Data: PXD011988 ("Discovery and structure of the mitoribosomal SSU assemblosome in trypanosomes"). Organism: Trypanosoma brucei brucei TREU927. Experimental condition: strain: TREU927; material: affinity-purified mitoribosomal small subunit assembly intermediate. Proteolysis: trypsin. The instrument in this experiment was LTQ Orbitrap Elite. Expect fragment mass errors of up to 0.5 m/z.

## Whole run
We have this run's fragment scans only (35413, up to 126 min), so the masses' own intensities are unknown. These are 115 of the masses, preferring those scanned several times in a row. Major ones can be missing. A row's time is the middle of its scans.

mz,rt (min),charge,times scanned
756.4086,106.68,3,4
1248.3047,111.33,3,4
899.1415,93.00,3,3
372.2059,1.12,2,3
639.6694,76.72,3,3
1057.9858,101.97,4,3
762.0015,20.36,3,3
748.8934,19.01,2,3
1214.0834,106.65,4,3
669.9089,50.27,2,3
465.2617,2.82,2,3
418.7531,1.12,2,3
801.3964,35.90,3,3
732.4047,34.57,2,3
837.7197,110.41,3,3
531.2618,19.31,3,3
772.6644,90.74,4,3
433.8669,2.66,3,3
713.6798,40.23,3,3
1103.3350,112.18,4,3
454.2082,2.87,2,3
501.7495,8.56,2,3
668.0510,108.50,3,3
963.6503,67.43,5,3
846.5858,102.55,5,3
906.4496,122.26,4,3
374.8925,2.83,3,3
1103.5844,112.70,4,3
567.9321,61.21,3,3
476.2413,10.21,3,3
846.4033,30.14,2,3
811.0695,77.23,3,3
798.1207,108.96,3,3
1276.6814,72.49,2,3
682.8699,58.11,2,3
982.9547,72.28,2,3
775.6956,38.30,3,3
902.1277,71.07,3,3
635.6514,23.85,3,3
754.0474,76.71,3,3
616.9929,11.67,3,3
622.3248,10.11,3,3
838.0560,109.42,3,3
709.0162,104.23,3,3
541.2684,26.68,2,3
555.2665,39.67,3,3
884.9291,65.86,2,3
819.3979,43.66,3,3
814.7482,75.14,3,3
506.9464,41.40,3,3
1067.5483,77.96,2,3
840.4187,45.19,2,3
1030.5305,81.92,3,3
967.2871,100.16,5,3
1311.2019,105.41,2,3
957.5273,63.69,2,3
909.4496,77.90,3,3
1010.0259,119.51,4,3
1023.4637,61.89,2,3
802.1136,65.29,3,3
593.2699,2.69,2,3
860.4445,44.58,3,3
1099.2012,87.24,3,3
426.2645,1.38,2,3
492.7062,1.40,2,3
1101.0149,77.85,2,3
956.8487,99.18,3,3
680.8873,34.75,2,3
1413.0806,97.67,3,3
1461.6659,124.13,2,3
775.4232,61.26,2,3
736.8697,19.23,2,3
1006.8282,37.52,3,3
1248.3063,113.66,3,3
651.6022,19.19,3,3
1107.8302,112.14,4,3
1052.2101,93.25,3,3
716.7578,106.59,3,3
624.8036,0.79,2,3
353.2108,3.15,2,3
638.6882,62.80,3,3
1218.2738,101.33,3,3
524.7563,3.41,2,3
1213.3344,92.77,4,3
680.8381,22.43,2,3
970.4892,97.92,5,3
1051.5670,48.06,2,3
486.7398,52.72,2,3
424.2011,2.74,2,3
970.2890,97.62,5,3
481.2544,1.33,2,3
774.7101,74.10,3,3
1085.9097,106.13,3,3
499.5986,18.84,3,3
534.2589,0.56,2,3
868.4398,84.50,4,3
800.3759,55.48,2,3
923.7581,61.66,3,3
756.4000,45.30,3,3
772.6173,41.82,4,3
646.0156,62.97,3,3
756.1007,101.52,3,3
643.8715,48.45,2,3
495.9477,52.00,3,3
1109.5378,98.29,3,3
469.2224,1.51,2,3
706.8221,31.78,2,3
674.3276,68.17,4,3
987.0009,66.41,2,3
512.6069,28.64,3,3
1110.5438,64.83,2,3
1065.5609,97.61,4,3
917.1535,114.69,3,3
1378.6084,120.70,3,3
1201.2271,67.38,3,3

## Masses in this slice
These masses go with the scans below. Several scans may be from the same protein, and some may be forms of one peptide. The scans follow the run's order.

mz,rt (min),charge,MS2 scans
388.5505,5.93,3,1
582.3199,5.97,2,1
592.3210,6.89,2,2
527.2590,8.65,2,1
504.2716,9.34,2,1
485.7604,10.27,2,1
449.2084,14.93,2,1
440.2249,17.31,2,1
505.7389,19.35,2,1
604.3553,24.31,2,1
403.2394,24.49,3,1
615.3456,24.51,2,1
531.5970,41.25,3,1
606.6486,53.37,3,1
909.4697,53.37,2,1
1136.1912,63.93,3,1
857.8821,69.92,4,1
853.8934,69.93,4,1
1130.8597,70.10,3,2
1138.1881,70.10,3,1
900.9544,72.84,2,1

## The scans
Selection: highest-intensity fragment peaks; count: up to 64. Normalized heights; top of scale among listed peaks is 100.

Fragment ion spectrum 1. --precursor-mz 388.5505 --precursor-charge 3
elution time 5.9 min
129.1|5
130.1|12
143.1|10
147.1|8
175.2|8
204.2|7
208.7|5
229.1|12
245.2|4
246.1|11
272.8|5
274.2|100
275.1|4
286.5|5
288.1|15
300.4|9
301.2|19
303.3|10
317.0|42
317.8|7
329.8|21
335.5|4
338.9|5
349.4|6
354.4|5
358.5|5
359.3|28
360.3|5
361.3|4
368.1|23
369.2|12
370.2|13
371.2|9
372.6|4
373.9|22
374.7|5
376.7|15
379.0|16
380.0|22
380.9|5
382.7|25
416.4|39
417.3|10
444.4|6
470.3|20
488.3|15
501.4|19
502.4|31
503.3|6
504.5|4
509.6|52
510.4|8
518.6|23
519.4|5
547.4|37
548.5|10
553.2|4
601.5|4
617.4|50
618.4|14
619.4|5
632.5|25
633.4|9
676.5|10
Peak labels: y1 at 147.1 | y2 at 303.3 | y3 at 416.4 | y3 2+ at 208.7 | y4 at 547.4 | y4 2+ at 274.2 | y5 at 676.5 | y5 2+ at 338.9 | b2 at 288.1 | b4 at 488.3 | b5 at 617.4 | b8 2+ at 509.6 | y1-NH3 at 130.1 | b3-NH3 at 370.2 | b4-H2O at 470.3 | b5-H2O 2+ at 300.4 | a3 at 359.3 | precursor-H2O 3+ at 382.7 | y3 iso1 at 417.3 | y4 iso1 at 548.5 | b5 iso1 at 618.4
Top candidate: RMVTEMIRK
Assignment confidence: 99%
Not ruled out: n/a
Protein: 50S ribosomal protein L17, putative (Tb08.11J15.1100, Q57YI7)

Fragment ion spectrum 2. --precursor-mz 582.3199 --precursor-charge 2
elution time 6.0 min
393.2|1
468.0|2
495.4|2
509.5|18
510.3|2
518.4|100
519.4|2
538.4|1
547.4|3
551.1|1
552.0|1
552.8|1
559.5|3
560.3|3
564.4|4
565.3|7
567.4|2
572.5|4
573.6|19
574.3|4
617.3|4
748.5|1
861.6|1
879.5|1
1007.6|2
The same neutral mass as scan 1, at another charge and at about the same time. Shared peaks include that scan's b5, b8 2+ and y4.
Peak labels: y4 at 547.4 | b5 at 617.3 | b6 at 748.5 | b8 2+ at 509.5 | y8-H2O 2+ at 495.4 | precursor-H2O 2+ at 573.6
Top candidate: RMVTEMIRK
Assignment confidence: 98%
Not ruled out: n/a
Protein: 50S ribosomal protein L17, putative (Tb08.11J15.1100, Q57YI7)

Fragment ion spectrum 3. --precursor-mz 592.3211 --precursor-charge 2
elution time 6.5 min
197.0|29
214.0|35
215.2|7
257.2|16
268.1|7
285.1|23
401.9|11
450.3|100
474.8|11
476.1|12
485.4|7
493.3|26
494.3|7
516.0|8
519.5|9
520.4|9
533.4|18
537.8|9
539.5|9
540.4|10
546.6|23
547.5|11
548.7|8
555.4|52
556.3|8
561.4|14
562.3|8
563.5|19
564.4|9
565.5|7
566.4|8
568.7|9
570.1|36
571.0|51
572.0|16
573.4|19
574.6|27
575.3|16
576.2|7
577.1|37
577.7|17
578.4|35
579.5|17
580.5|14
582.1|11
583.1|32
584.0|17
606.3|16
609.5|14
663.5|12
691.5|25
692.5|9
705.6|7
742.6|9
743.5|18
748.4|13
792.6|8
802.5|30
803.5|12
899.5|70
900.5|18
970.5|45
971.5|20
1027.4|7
Peak labels: y4 at 493.3 | y5 at 606.3 | y6 at 705.6 | y7 at 802.5 | y7 2+ at 401.9 | y8 at 899.5 | y8 2+ at 450.3 | y9 at 970.5 | b2 at 214.0 | b3 at 285.1 | b6 at 578.4 | b7 at 691.5 | b8 at 748.4 | b2-NH3 at 197.0 | b3-NH3 at 268.1 | b6-NH3 at 561.4 | a3 at 257.2 | a7 at 663.5 | precursor-H2O 2+ at 583.1 | y4 iso1 at 494.3 | b6 iso1 at 579.5 | b7 iso1 at 692.5 | y7 iso1 at 803.5 | y8 iso1 at 900.5 | y9 iso1 at 971.5
Top candidate: GRAPPVIGC(cam)TR
Assignment confidence: 99%
Not ruled out: n/a
Protein: 50S ribosomal protein L17, putative (Tb08.11J15.1100, Q57YI7)

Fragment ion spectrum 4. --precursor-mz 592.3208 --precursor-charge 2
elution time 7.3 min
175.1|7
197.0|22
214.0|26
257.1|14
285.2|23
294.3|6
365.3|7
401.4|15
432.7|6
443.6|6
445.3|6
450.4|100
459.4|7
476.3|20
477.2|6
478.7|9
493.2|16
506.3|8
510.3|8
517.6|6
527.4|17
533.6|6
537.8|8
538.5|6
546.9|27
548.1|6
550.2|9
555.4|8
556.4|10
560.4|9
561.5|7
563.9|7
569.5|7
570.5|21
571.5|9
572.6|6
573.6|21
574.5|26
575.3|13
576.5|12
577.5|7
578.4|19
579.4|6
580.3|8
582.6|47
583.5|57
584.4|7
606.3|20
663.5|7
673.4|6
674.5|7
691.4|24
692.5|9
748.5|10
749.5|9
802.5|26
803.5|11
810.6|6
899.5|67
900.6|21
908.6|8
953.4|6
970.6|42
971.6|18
The same precursor as scan 3. Shared peaks include scan 3's b7, b8, y4, y5, y7, y8, y8 2+ and y9.
Peak labels: y1 at 175.1 | y4 at 493.2 | y5 at 606.3 | y7 at 802.5 | y8 at 899.5 | y8 2+ at 450.4 | y9 at 970.6 | y10 2+ at 563.9 | b2 at 214.0 | b3 at 285.2 | b6 at 578.4 | b7 at 691.4 | b8 at 748.5 | b9 at 908.6 | y9-NH3 at 953.4 | b4-NH3 at 365.3 | b6-H2O at 560.4 | b7-H2O at 673.4 | b7-NH3 at 674.5 | a3 at 257.1 | a7 at 663.5 | precursor-H2O 2+ at 583.5 | b6 iso1 at 579.4 | b7 iso1 at 692.5 | y7 iso1 at 803.5 | y8 iso1 at 900.6 | y9 iso1 at 971.6
Top candidate: GRAPPVIGC(cam)TR
Assignment confidence: 99%
Not ruled out: n/a
Protein: 50S ribosomal protein L17, putative (Tb08.11J15.1100, Q57YI7)

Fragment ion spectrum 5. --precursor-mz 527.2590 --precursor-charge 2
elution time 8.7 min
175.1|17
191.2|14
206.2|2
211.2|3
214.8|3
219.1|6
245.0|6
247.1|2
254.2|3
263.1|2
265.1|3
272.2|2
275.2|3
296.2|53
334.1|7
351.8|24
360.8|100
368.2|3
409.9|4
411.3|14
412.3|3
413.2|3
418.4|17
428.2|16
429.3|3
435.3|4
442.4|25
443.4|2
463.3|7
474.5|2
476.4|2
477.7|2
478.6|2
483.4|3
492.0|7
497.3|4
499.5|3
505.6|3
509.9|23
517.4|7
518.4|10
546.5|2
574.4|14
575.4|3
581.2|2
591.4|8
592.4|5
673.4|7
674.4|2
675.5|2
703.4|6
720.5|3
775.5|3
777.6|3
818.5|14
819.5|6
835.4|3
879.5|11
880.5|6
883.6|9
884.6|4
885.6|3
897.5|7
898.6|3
Peak labels: y1 at 175.1 | y3 at 428.2 | y4 at 591.4 | y4 2+ at 296.2 | y5 at 720.5 | y5 2+ at 360.8 | y6 at 835.4 | y6 2+ at 418.4 | b2 at 219.1 | b3 at 334.1 | b4 at 463.3 | b7 at 879.5 | y3-NH3 at 411.3 | y4-NH3 at 574.4 | y5-NH3 at 703.4 | y5-H2O 2+ at 351.8 | y6-NH3 at 818.5 | a2 at 191.2 | precursor-H2O 2+ at 518.4 | y3-NH3 iso1 at 412.3 | y3 iso1 at 429.3 | y4-NH3 iso1 at 575.4 | y6-NH3 iso1 at 819.5 | b7 iso1 at 880.5
Top candidate: AFDEYPRR
Assignment confidence: 99%
Not ruled out: n/a
Protein: 50S ribosomal protein L17, putative (Tb08.11J15.1100, Q57YI7)

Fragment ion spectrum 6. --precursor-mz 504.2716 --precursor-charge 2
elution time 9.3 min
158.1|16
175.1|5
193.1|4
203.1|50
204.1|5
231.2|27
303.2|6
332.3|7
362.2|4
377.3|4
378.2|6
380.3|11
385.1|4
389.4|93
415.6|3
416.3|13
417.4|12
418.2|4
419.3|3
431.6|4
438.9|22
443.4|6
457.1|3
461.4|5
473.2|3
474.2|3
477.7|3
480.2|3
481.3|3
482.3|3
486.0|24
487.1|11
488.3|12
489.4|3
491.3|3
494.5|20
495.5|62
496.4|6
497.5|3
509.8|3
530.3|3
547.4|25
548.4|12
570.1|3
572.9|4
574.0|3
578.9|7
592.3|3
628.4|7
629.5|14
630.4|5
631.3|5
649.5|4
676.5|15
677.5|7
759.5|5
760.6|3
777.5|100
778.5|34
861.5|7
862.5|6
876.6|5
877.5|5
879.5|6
Against scan 2, this peptide measures about 156.10 Da lighter. Shared peaks include scan 2's y4. Moved by the same mass: that scan's b5 to 461.4 (b4 here), b6 to 592.3 (b5 here).
Peak labels: y2 at 303.2 | y3 at 416.3 | y4 at 547.4 | y5 at 676.5 | y6 at 777.5 | y6 2+ at 389.4 | y7 at 876.6 | y7 2+ at 438.9 | b2 at 231.2 | b3 at 332.3 | b4 at 461.4 | b5 at 592.3 | b7 at 861.5 | y4-NH3 at 530.3 | y6-H2O at 759.5 | y6-H2O 2+ at 380.3 | a2 at 203.1 | precursor-H2O 2+ at 495.5 | y4 iso1 at 548.4 | y5 iso1 at 677.5 | y6-H2O iso1 at 760.6 | y6 iso1 at 778.5
Top candidate: MVTEMIRK
Assignment confidence: 99%
Not ruled out: n/a
Protein: 50S ribosomal protein L17, putative (Tb08.11J15.1100, Q57YI7)

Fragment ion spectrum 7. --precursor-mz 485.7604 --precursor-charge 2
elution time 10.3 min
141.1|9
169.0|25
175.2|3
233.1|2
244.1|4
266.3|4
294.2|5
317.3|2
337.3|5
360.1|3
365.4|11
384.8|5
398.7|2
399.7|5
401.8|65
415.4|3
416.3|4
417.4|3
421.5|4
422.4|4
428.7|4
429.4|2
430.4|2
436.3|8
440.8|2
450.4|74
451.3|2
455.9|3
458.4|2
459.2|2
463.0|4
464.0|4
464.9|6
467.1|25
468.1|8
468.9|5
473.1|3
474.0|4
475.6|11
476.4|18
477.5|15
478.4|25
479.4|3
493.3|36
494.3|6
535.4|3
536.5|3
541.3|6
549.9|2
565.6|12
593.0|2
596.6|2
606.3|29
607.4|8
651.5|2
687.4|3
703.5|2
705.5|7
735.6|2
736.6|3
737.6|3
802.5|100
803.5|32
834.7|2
Against scan 4, this peptide measures about 213.12 Da lighter. Recurring here: that scan's y1, y4, y5, y7 and y8 2+. Shifted by that mass: scan 4's b6 to 365.4 (b4 here), b7 to 478.4 (b5 here), b8 to 535.4 (b6 here).
Peak labels: y1 at 175.2 | y3 at 436.3 | y4 at 493.3 | y5 at 606.3 | y6 at 705.5 | y7 at 802.5 | y7 2+ at 401.8 | y8 2+ at 450.4 | b2 at 169.0 | b3 at 266.3 | b4 at 365.4 | b5 at 478.4 | b6 at 535.4 | y6-H2O at 687.4 | a2 at 141.1 | a4 at 337.3 | b5 iso1 at 479.4 | y4 iso1 at 494.3 | y5 iso1 at 607.4 | y7 iso1 at 803.5
Top candidate: APPVIGC(cam)TR
Assignment confidence: 99%
Not ruled out: n/a
Protein: 50S ribosomal protein L17, putative (Tb08.11J15.1100, Q57YI7)

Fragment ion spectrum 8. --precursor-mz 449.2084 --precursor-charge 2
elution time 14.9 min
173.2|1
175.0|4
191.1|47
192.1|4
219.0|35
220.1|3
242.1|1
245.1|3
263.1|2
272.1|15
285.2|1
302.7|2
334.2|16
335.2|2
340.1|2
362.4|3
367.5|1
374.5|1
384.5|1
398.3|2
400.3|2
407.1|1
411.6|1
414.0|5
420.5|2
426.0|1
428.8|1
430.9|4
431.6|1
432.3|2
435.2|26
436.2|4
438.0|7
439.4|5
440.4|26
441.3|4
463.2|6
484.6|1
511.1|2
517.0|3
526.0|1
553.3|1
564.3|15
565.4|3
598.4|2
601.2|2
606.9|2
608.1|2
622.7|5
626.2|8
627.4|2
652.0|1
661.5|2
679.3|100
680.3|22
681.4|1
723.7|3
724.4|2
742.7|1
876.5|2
Compared with scan 5, the neutral mass is about 156.10 Da lighter. Recurring here: that scan's b2, b3, b4 and y1. Shifted by that mass, divided by the ion's charge: that scan's y3 to 272.1 (y2 here), y4 to 435.2 (y3 here), y5 to 564.3 (y4 here), y6 to 679.3 (y5 here), y6 2+ to 340.1 (y5 2+ here).
Peak labels: y1 at 175.0 | y2 at 272.1 | y3 at 435.2 | y4 at 564.3 | y5 at 679.3 | y5 2+ at 340.1 | b2 at 219.0 | b3 at 334.2 | b4 at 463.2 | b5 at 626.2 | a2 at 191.1 | precursor-H2O 2+ at 440.4 | y3 iso1 at 436.2 | y4 iso1 at 565.4 | b5 iso1 at 627.4 | y5 iso1 at 680.3
Top candidate: AFDEYPR
Assignment confidence: 99%
Not ruled out: n/a
Protein: 50S ribosomal protein L17, putative (Tb08.11J15.1100, Q57YI7)

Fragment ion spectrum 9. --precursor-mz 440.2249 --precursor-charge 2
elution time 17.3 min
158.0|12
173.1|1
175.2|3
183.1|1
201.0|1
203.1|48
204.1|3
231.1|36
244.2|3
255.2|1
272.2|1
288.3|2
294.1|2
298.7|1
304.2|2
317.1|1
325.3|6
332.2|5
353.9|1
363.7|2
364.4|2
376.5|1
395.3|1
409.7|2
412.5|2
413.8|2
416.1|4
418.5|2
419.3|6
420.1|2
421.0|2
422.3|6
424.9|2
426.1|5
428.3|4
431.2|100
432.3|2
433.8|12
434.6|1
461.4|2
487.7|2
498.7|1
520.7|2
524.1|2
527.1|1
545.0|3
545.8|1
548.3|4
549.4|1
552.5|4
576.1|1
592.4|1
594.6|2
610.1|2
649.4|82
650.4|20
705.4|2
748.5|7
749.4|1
Relative to scan 6, this peptide measures about 128.09 Da lighter. Recurring here: that scan's b2 and b3. Shifted by that mass: scan 6's y2 to 175.2 (y1 here), y3 to 288.3 (y2 here), y4 to 419.3 (y3 here), y5 to 548.3 (y4 here), y6 to 649.4 (y5 here).
Peak labels: y1 at 175.2 | y2 at 288.3 | y3 at 419.3 | y4 at 548.3 | y5 at 649.4 | y5 2+ at 325.3 | y6 at 748.5 | b2 at 231.1 | b3 at 332.2 | a2 at 203.1 | precursor-H2O 2+ at 431.2 | y3 iso1 at 420.1 | y4 iso1 at 549.4 | y5 iso1 at 650.4 | y6 iso1 at 749.4
Top candidate: MVTEMIR
Assignment confidence: 99%
Not ruled out: n/a
Protein: 50S ribosomal protein L17, putative (Tb08.11J15.1100, Q57YI7)

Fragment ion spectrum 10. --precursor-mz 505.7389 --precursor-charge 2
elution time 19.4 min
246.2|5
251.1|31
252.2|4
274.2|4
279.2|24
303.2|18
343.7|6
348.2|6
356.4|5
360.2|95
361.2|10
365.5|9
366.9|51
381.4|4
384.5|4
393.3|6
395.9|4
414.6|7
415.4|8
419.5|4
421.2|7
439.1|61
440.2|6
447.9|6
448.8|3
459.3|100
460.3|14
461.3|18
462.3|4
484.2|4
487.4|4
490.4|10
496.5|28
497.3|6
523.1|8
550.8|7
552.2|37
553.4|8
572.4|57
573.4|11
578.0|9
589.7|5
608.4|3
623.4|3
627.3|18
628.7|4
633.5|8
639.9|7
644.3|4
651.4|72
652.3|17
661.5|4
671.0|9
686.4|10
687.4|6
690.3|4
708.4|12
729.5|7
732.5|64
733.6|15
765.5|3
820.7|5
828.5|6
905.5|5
Peak labels: y2 at 246.2 | y3 at 303.2 | y4 at 360.2 | y5 at 459.3 | y6 at 572.4 | y7 at 732.5 | y7 2+ at 366.9 | b2 at 279.2 | b3 at 439.1 | b4 at 552.2 | b5 at 651.4 | b6 at 708.4 | b7 at 765.5 | b3-H2O at 421.2 | b5-H2O at 633.5 | b6-H2O at 690.3 | a2 at 251.1 | y4 iso1 at 361.2 | b3 iso1 at 440.2 | y5 iso1 at 460.3 | b4 iso1 at 553.4 | y6 iso1 at 573.4 | b5 iso1 at 652.3 | y7 iso1 at 733.6
Top candidate: DYC(cam)IVGGAR
Assignment confidence: 99%
Not ruled out: n/a
Protein: 50S ribosomal protein L17, putative (Tb08.11J15.1100, Q57YI7)

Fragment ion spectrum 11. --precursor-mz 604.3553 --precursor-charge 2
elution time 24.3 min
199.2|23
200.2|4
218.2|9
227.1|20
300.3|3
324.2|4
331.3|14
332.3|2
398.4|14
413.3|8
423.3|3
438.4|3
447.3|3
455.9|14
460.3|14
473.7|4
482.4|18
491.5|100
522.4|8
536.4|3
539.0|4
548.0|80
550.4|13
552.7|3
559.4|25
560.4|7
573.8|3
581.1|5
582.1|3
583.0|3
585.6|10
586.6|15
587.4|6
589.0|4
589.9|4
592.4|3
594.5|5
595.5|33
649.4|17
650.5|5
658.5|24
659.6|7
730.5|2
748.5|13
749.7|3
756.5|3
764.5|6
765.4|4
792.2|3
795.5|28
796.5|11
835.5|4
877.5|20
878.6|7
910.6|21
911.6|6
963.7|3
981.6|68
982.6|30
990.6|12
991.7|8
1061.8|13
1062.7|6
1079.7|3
Peak labels: y2 at 218.2 | y3 at 331.3 | y4 at 460.3 | y5 at 559.4 | y6 at 658.5 | y7 at 795.5 | y7 2+ at 398.4 | y8 at 910.6 | y8 2+ at 455.9 | y9 at 981.6 | y9 2+ at 491.5 | y10 2+ at 548.0 | b2 at 227.1 | b4 at 413.3 | b5 at 550.4 | b6 at 649.4 | b7 at 748.5 | b8 at 877.5 | b9 at 990.6 | b10 at 1061.8 | y9-H2O 2+ at 482.4 | b7-H2O at 730.5 | a2 at 199.2 | precursor-H2O 2+ at 595.5 | y5 iso1 at 560.4 | b6 iso1 at 650.5 | y6 iso1 at 659.6 | b7 iso1 at 749.7 | y7 iso1 at 796.5 | b8 iso1 at 878.6 | y8 iso1 at 911.6 | y9 iso1 at 982.6 | b9 iso1 at 991.7 | b10 iso1 at 1062.7
Top candidate: ILADHVVELAK
Assignment confidence: 99%
Not ruled out: n/a
Protein: 50S ribosomal protein L17, putative (Tb08.11J15.1100, Q57YI7)

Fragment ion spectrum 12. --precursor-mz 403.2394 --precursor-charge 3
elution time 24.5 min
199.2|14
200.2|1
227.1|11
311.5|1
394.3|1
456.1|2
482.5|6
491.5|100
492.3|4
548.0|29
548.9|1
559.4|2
The same neutral mass as scan 11, in a different charge state and at about the same time. The peaks in common include scan 11's b2, y5, y9 2+ and y10 2+.
Peak labels: y5 at 559.4 | y9 2+ at 491.5 | y10 2+ at 548.0 | b2 at 227.1 | y9-H2O 2+ at 482.5 | a2 at 199.2
Top candidate: ILADHVVELAK
Assignment confidence: 90%
Not ruled out: n/a
Protein: 50S ribosomal protein L17, putative (Tb08.11J15.1100, Q57YI7)

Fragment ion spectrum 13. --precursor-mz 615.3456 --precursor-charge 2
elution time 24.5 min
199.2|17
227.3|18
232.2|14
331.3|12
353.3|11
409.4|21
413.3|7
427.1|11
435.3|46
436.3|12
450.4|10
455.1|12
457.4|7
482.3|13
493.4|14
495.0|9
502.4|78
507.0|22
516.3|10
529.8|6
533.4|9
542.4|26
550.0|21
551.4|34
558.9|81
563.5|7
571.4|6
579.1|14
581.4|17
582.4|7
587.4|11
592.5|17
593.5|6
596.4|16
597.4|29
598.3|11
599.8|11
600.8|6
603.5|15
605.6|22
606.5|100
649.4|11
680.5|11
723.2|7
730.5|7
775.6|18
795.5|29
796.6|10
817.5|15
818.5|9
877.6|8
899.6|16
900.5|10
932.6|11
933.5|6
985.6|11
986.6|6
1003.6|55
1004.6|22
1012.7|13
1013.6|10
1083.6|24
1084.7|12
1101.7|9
Relative to scan 12, this peptide measures about 21.98 Da heavier. Recurring here: scan 12's b2. Moved by the same mass, divided by the ion's charge: that scan's y5 to 581.4, y9 2+ to 502.4, y10 2+ to 558.9.
Peak labels: y3 at 331.3 | y4 at 482.3 | y5 at 581.4 | y6 at 680.5 | y7 at 817.5 | y7 2+ at 409.4 | y8 at 932.6 | y9 at 1003.6 | y9 2+ at 502.4 | y10 2+ at 558.9 | b2 at 227.3 | b4 at 413.3 | b6 at 649.4 | b8 at 899.6 | b8 2+ at 450.4 | b9 at 1012.7 | b10 at 1083.6 | y5-H2O at 563.5 | y9-H2O at 985.6 | b7-H2O at 730.5 | a2 at 199.2 | precursor-H2O 2+ at 606.5 | y5 iso1 at 582.4 | y7 iso1 at 818.5 | b8 iso1 at 900.5 | y8 iso1 at 933.5 | y9 iso1 at 1004.6 | b9 iso1 at 1013.6 | b10 iso1 at 1084.7
Top candidate: ILADHVVELAK with a sodium ion in place of a proton (+21.982 Da) (unlocalised)
Assignment confidence: 90%
Not ruled out: n/a
Protein: 50S ribosomal protein L17, putative (Tb08.11J15.1100, Q57YI7)

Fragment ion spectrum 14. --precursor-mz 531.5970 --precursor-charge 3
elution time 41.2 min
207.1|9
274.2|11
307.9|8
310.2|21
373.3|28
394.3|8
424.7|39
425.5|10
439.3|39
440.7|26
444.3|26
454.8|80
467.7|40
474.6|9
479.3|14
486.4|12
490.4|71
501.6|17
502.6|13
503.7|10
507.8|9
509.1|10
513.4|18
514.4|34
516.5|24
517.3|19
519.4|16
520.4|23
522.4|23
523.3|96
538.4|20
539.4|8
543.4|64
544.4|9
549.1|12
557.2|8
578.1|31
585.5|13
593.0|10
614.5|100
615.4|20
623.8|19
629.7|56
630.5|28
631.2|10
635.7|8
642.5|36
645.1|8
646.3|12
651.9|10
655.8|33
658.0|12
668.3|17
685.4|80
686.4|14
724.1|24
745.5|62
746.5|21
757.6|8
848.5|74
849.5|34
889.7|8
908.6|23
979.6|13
Peak labels: y2 at 310.2 | y3 at 439.3 | y4 at 538.4 | y5 at 685.4 | y6 at 848.5 | y6 2+ at 424.7 | y7 at 979.6 | y7 2+ at 490.4 | y11 2+ at 668.3 | b4 at 444.3 | b5 at 543.4 | b6 at 614.5 | b6 2+ at 307.9 | b7 at 745.5 | b8 at 908.6 | b8 2+ at 454.8 | b10 2+ at 578.1 | b11 2+ at 642.5 | b12 2+ at 724.1 | y4-H2O at 520.4 | b9-H2O 2+ at 519.4 | b3 or b7 2+ at 373.3 | y4 iso1 at 539.4 | b5 iso1 at 544.4 | b6 iso1 at 615.4 | y5 iso1 at 686.4 | b7 iso1 at 746.5 | y6 iso1 at 849.5
Top candidate: RTDAVAMYFVEYK
Assignment confidence: 99%
Not ruled out: n/a
Protein: 50S ribosomal protein L17, putative (Tb08.11J15.1100, Q57YI7)

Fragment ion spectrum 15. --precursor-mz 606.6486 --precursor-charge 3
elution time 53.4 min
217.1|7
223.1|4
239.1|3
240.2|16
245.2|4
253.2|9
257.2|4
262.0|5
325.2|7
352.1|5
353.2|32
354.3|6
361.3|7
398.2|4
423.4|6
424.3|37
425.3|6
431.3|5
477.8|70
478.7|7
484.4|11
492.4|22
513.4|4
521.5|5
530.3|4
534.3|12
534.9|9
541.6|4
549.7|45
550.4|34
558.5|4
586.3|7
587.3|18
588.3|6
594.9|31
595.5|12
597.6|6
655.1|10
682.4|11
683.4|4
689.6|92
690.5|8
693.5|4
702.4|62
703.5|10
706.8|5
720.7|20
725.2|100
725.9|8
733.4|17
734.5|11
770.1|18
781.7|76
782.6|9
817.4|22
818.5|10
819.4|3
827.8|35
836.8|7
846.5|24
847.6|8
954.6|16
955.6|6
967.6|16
Peak labels: y3 at 361.3 | y6 at 702.4 | y7 at 817.4 | y8 at 954.6 | y8 2+ at 477.8 | y9 2+ at 534.3 | y11 2+ at 689.6 | y12 2+ at 725.2 | y13 2+ at 781.7 | b2 at 257.2 | y2-NH3 at 245.2 | b2-H2O at 239.1 | b2-NH3 at 240.2 | b3-NH3 at 353.2 | b5-H2O at 586.3 | b6-H2O at 733.4 | b7-H2O at 846.5 | b11-H2O 2+ at 655.1 | b12-H2O 2+ at 720.7 | b13-H2O 2+ at 770.1 | y4 or b8-H2O 2+ at 492.4 | b5-NH3 or y5-H2O at 587.3 | b3-NH3 iso1 at 354.3 | y6 iso1 at 703.5 | y7 iso1 at 818.5 | b7-H2O iso1 at 847.6 | y8 iso1 at 955.6
Top candidate: QQLAYFLHDPLMVDK
Assignment confidence: 99%
Not ruled out: n/a
Protein: 50S ribosomal protein L17, putative (Tb08.11J15.1100, Q57YI7)

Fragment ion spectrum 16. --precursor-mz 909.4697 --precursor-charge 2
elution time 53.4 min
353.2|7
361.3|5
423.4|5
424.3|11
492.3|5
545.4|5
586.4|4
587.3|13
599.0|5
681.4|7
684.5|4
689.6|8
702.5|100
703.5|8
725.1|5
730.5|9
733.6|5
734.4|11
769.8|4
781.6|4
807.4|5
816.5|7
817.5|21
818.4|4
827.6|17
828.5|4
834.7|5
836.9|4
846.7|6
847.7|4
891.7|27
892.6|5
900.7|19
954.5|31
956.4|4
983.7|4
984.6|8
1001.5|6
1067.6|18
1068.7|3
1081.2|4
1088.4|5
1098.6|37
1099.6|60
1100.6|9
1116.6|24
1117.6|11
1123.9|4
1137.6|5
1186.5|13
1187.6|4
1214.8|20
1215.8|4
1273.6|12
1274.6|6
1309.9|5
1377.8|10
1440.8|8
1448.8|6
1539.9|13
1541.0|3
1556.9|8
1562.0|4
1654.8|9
The same neutral mass as scan 15, in a different charge state and at about the same time. Shared peaks include scan 15's y3, y6, y7, y8, y11 2+, y12 2+ and y13 2+.
Peak labels: y3 at 361.3 | y4 at 492.3 | y6 at 702.5 | y7 at 817.5 | y8 at 954.5 | y9 at 1067.6 | y10 at 1214.8 | y11 at 1377.8 | y11 2+ at 689.6 | y12 at 1448.8 | y12 2+ at 725.1 | y13 at 1562.0 | y13 2+ at 781.6 | b8 at 1001.5 | b9 at 1116.6 | b13 at 1556.9 | y6-H2O at 684.5 | b3-NH3 at 353.2 | b4-H2O at 423.4 | b4-NH3 at 424.3 | b5-H2O at 586.4 | b5-NH3 at 587.3 | b6-H2O at 733.6 | b6-NH3 at 734.4 | b7-H2O at 846.7 | b8-H2O at 983.7 | b8-NH3 at 984.6 | b9-H2O at 1098.6 | b9-NH3 at 1099.6 | b12-NH3 at 1440.8 | b13-NH3 at 1539.9 | b14-NH3 at 1654.8 | b14-H2O 2+ at 827.6 | precursor-H2O 2+ at 900.7 | y6 iso1 at 703.5 | y7 iso1 at 818.4 | b7-H2O iso1 at 847.7 | y9 iso1 at 1068.7 | b9-NH3 iso1 at 1100.6 | b9 iso1 at 1117.6 | y10 iso1 at 1215.8 | b13-NH3 iso1 at 1541.0
Top candidate: QQLAYFLHDPLMVDK
Assignment confidence: 99%
Not ruled out: n/a
Protein: 50S ribosomal protein L17, putative (Tb08.11J15.1100, Q57YI7)

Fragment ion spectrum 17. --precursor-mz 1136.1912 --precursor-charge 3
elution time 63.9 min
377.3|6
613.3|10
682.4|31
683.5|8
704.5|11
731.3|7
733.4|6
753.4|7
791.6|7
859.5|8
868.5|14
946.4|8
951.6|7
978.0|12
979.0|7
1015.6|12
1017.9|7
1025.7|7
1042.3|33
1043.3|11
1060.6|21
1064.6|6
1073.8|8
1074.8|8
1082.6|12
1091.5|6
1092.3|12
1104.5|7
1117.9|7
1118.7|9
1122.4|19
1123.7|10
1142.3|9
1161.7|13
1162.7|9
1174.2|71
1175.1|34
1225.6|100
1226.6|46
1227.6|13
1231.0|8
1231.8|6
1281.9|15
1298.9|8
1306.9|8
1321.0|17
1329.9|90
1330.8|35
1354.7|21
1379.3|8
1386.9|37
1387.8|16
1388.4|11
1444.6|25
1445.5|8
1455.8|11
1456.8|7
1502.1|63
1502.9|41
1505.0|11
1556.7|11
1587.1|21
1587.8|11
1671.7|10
Peak labels: y5 at 682.4 | y7 at 868.5 | y8 at 1015.6 | y10 at 1225.6 | y10 2+ at 613.3 | y11 at 1354.7 | y12 at 1455.8 | y13 at 1556.7 | y14 at 1671.7 | y16 2+ at 978.0 | y17 2+ at 1042.3 | y18 2+ at 1123.7 | y19 2+ at 1174.2 | y20 2+ at 1231.0 | y22 2+ at 1329.9 | y23 2+ at 1386.9 | y25 2+ at 1502.1 | y27 2+ at 1587.1 | b10 at 1060.6 | b11 at 1161.7 | b19 2+ at 1091.5 | y22-H2O 2+ at 1321.0 | b15-H2O 2+ at 859.5 | b19-H2O 2+ at 1082.6 | a4 at 377.3 | y24 2+ or b25 2+ at 1444.6 | y5 iso1 at 683.5 | b11 iso1 at 1162.7 | y10 iso1 at 1226.6 | y12 iso1 at 1456.8
Top candidate: YAGIDDNPTITYKPWDTTEPLM(ox)ADYGWTR
Assignment confidence: 99%
Not ruled out: n/a
Protein: 50S ribosomal protein L17, putative (Tb08.11J15.1100, Q57YI7)

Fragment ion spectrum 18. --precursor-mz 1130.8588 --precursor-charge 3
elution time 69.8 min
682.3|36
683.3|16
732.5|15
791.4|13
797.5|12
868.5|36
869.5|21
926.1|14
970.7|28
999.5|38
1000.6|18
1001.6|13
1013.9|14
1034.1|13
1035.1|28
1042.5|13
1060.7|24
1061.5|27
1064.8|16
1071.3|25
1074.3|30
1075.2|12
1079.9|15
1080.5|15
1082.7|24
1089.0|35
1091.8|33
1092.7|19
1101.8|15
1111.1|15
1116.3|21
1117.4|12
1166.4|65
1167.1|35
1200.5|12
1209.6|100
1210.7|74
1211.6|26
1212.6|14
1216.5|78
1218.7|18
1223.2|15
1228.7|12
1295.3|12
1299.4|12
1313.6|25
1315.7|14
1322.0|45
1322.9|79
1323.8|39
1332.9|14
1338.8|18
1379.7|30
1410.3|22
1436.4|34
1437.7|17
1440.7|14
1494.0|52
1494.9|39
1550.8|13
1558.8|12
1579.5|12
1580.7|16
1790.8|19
Against scan 17, this peptide measures about 16.00 Da lighter. Shared peaks include that scan's b19 2+, y5 and y7. Shifted by that mass, divided by the ion's charge: that scan's y8 to 999.5, y10 to 1209.6, y11 to 1338.8, y19 2+ to 1166.4, y22 2+ to 1322.0.
Peak labels: y5 at 682.3 | y6 at 797.5 | y7 at 868.5 | y8 at 999.5 | y10 at 1209.6 | y11 at 1338.8 | y19 2+ at 1166.4 | y22 2+ at 1322.0 | y24 2+ at 1436.4 | y25 2+ at 1494.0 | b16 2+ at 926.1 | b19 2+ at 1091.8 | b10-H2O at 1042.5 | b19-H2O 2+ at 1082.7 | y17 2+ or y26 3+ at 1034.1 | y5 iso1 at 683.3 | y7 iso1 at 869.5 | y8 iso1 at 1000.6 | y10 iso1 at 1210.7
Top candidate: YAGIDDNPTITYKPWDTTEPLMADYGWTR
Assignment confidence: 90%
Not ruled out: n/a
Protein: 50S ribosomal protein L17, putative (Tb08.11J15.1100, Q57YI7)

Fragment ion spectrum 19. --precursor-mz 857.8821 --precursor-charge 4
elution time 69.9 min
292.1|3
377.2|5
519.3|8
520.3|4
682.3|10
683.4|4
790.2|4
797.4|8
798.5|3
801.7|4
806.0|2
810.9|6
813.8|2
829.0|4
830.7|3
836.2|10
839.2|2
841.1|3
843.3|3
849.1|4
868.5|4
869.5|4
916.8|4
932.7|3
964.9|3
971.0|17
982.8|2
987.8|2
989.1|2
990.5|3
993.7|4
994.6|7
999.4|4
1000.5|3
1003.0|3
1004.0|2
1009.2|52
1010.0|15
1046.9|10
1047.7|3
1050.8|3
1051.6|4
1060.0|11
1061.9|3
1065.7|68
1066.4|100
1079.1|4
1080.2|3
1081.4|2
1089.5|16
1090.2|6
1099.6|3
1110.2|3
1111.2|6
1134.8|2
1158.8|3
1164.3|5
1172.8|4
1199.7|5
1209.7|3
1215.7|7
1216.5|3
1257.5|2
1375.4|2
Against scan 18, the neutral mass is about 37.94 Da heavier. The peaks in common include scan 18's y5, y6, y8 and y10.
Peak labels: y4 at 519.3 | y5 at 682.3 | y6 at 797.4 | y8 at 999.4 | y10 at 1209.7 | y16 2+ at 989.1 | y25 3+ at 1009.2 | y26 3+ at 1046.9 | y27 3+ at 1065.7 | y28 3+ at 1089.5 | b3 at 292.1 | b21 2+ at 1215.7 | a4 at 377.2 | y5 iso1 at 683.4 | y6 iso1 at 798.5 | y8 iso1 at 1000.5
Top candidate: YAGIDDNPTITYKPWDTTEPLMADYGWTR, carrying a calcium ion in place of two protons (+37.947 Da) at an undetermined site
Assignment confidence: 90%
Not ruled out: n/a
Protein: 50S ribosomal protein L17, putative (Tb08.11J15.1100, Q57YI7)

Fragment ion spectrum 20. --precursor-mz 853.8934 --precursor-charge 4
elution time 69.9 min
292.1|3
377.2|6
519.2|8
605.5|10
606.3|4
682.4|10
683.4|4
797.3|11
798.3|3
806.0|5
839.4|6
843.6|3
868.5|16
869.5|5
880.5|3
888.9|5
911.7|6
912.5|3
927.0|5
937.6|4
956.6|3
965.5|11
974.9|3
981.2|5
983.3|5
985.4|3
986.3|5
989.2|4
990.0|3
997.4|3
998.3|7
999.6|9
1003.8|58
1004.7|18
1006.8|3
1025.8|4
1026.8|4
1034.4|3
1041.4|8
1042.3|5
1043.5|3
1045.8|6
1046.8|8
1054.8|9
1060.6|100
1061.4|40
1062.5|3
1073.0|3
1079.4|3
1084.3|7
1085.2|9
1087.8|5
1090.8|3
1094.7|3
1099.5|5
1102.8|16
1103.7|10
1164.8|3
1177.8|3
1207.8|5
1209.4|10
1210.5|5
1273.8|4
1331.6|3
Compared with scan 18, the neutral mass is about 21.99 Da heavier. Recurring here: scan 18's y5, y6, y7, y8 and y10. Moved by the same mass, divided by the ion's charge: scan 18's b19 2+ to 1102.8.
Peak labels: y4 at 519.2 | y5 at 682.4 | y6 at 797.3 | y7 at 868.5 | y8 at 999.6 | y10 at 1209.4 | y10 2+ at 605.5 | y14 2+ at 839.4 | y24 3+ at 965.5 | y25 3+ at 1003.8 | b3 at 292.1 | b10 at 1060.6 | b19 2+ at 1102.8 | b21 2+ at 1207.8 | y5 iso1 at 683.4 | y6 iso1 at 798.3 | y7 iso1 at 869.5 | y10 iso1 at 1210.5
Top candidate: YAGIDDNPTITYKPWDTTEPLMADYGWTR, carrying a sodium ion in place of a proton (+21.982 Da) at an undetermined site
Assignment confidence: 90%
Not ruled out: n/a
Protein: 50S ribosomal protein L17, putative (Tb08.11J15.1100, Q57YI7)

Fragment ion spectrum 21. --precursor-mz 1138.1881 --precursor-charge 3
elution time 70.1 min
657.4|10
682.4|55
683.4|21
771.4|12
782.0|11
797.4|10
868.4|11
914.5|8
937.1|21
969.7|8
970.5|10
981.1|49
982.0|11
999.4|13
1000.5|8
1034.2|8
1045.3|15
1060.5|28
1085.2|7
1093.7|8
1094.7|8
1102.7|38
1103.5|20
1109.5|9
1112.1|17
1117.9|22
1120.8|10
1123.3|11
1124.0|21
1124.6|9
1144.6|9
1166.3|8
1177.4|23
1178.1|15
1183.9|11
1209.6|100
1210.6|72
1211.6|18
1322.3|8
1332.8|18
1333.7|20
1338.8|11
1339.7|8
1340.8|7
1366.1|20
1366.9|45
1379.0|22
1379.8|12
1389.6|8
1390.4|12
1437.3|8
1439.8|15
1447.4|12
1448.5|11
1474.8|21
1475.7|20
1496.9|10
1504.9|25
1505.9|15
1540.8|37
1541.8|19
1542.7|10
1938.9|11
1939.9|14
The same neutral mass as scan 20, at another charge and at about the same time. A modification may sit on another residue here, which would move the fragments between the two sites. Shared peaks include scan 20's b19 2+, y5, y6, y8 and y10.
Peak labels: y5 at 682.4 | y6 at 797.4 | y8 at 999.4 | y10 at 1209.6 | y12 at 1439.8 | y13 at 1540.8 | y16 at 1938.9 | y17 2+ at 1034.2 | y19 2+ at 1166.3 | y23 2+ at 1379.0 | y24 2+ at 1447.4 | y25 2+ at 1504.9 | y27 3+ at 1060.5 | b6 at 657.4 | b7 at 771.4 | b13 at 1474.8 | b16 2+ at 937.1 | b19 2+ at 1102.7 | b24 2+ at 1366.1 | b19-H2O 2+ at 1093.7 | b8 or y7 at 868.4 | y5 iso1 at 683.4 | y8 iso1 at 1000.5 | y10 iso1 at 1210.6 | b13 iso1 at 1475.7 | y13 iso1 at 1541.8 | y16 iso1 at 1939.9
Top candidate: YAGIDDNPTITYKPWDTTEPLMADYGWTR + a sodium ion in place of a proton (+21.982 Da) (site open)
Assignment confidence: 90%
Not ruled out: n/a
Protein: 50S ribosomal protein L17, putative (Tb08.11J15.1100, Q57YI7)

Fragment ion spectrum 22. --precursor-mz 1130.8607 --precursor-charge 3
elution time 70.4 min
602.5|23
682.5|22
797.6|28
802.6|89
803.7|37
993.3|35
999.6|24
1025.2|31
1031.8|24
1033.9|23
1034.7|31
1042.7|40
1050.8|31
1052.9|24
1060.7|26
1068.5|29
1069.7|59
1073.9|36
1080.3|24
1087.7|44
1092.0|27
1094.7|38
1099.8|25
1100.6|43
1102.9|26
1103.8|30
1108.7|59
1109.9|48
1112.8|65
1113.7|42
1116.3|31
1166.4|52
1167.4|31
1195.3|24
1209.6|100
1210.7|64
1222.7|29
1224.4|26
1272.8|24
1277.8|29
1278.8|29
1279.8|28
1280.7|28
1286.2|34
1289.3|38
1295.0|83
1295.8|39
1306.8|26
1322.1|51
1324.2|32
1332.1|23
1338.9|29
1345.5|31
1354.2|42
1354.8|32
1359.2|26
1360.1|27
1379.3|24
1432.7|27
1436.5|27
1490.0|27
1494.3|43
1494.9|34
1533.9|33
Same precursor as scan 18. The peaks in common include that scan's y5, y6, y8, y10, y19 2+ and y22 2+.
Peak labels: y5 at 682.5 | y6 at 797.6 | y8 at 999.6 | y10 at 1209.6 | y19 2+ at 1166.4 | y20 2+ at 1222.7 | y22 2+ at 1322.1 | y27 3+ at 1052.9 | b10 at 1060.7 | y17 2+ or y26 3+ at 1033.9 | y24 2+ or b25 2+ at 1436.5 | y10 iso1 at 1210.7
Top candidate: YAGIDDNPTITYKPWDTTEPLMADYGWTR
Assignment confidence: 90%
Not ruled out: n/a
Protein: 50S ribosomal protein L17, putative (Tb08.11J15.1100, Q57YI7)

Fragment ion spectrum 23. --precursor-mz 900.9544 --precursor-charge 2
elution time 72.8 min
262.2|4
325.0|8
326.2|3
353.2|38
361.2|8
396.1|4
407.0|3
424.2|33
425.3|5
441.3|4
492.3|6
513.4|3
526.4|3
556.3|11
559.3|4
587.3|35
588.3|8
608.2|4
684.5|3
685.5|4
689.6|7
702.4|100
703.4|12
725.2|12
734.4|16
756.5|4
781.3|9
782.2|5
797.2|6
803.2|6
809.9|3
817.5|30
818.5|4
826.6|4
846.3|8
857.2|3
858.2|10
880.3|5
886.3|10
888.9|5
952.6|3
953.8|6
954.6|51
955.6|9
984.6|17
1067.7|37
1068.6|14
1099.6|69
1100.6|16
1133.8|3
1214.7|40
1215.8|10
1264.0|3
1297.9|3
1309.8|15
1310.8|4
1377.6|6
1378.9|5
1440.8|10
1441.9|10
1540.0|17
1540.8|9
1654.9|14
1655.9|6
Compared with scan 15, this peptide measures about 17.03 Da lighter. The peaks in common include scan 15's y3, y6, y7, y8, y11 2+, y12 2+ and y13 2+.
Peak labels: y2 at 262.2 | y3 at 361.2 | y4 at 492.3 | y6 at 702.4 | y7 at 817.5 | y8 at 954.6 | y9 at 1067.7 | y10 at 1214.7 | y11 at 1377.6 | y11 2+ at 689.6 | y12 2+ at 725.2 | y13 2+ at 781.3 | b3 at 353.2 | b4 at 424.2 | b5 at 587.3 | b6 at 734.4 | b8 at 984.6 | b9 at 1099.6 | b11 at 1309.8 | b12 at 1440.8 | b13 at 1540.0 | b14 at 1654.9 | y6-H2O at 684.5 | y6-NH3 at 685.5 | a5 at 559.3 | b4 iso1 at 425.3 | y6 iso1 at 703.4 | y7 iso1 at 818.5 | y8 iso1 at 955.6 | y9 iso1 at 1068.6 | b9 iso1 at 1100.6 | y10 iso1 at 1215.8 | b11 iso1 at 1310.8 | b12 iso1 at 1441.9 | b13 iso1 at 1540.8 | b14 iso1 at 1655.9
Top candidate: (pyro)-QQLAYFLHDPLMVDK
Assignment confidence: 99%
Not ruled out: n/a
Protein: 50S ribosomal protein L17, putative (Tb08.11J15.1100, Q57YI7)

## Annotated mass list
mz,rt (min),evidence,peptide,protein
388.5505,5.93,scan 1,RMVTEMIRK,"50S ribosomal protein L17, putative (Q57YI7)"
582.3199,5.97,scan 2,RMVTEMIRK,"50S ribosomal protein L17, putative (Q57YI7)"
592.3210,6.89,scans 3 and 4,GRAPPVIGC(cam)TR,"50S ribosomal protein L17, putative (Q57YI7)"
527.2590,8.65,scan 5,AFDEYPRR,"50S ribosomal protein L17, putative (Q57YI7)"
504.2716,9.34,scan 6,MVTEMIRK,"50S ribosomal protein L17, putative (Q57YI7)"
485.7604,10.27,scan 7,APPVIGC(cam)TR,"50S ribosomal protein L17, putative (Q57YI7)"
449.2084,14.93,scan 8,AFDEYPR,"50S ribosomal protein L17, putative (Q57YI7)"
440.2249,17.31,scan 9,MVTEMIR,"50S ribosomal protein L17, putative (Q57YI7)"
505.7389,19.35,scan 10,DYC(cam)IVGGAR,"50S ribosomal protein L17, putative (Q57YI7)"
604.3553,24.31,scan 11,ILADHVVELAK,"50S ribosomal protein L17, putative (Q57YI7)"
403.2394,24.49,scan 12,ILADHVVELAK,"50S ribosomal protein L17, putative (Q57YI7)"
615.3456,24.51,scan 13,ILADHVVELAK with a sodium ion in place of a proton (+21.982 Da) (unlocalised),"50S ribosomal protein L17, putative (Q57YI7)"
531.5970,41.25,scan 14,RTDAVAMYFVEYK,"50S ribosomal protein L17, putative (Q57YI7)"
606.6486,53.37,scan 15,QQLAYFLHDPLMVDK,"50S ribosomal protein L17, putative (Q57YI7)"
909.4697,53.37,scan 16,QQLAYFLHDPLMVDK,"50S ribosomal protein L17, putative (Q57YI7)"
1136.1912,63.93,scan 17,YAGIDDNPTITYKPWDTTEPLM(ox)ADYGWTR,"50S ribosomal protein L17, putative (Q57YI7)"
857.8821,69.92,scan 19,YAGIDDNPTITYKPWDTTEPLMADYGWTR + a calcium ion in place of two protons (+37.947 Da) (site open),"50S ribosomal protein L17, putative (Q57YI7)"
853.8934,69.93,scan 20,"YAGIDDNPTITYKPWDTTEPLMADYGWTR, carrying a sodium ion in place of a proton (+21.982 Da) at an undetermined site","50S ribosomal protein L17, putative (Q57YI7)"
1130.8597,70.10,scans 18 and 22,YAGIDDNPTITYKPWDTTEPLMADYGWTR,"50S ribosomal protein L17, putative (Q57YI7)"
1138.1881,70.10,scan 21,YAGIDDNPTITYKPWDTTEPLMADYGWTR with a sodium ion in place of a proton (+21.982 Da); the site is not settled,"50S ribosomal protein L17, putative (Q57YI7)"
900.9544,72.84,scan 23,(pyro)-QQLAYFLHDPLMVDK,"50S ribosomal protein L17, putative (Q57YI7)"

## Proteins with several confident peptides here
- Scans 1, 2, 3, 4, 5, 6, 7, 8, 9, 10, 11, 12, 13, 14, 15, 16, 17, 18, 19, 20, 21, 22 and 23: 12 peptides of 50S ribosomal protein L17, putative (Tb08.11J15.1100, Q57YI7). These scans cover residues 10-20, 24-52, 72-89, 95-105, 113-135 and 154-166 of its 301 residues.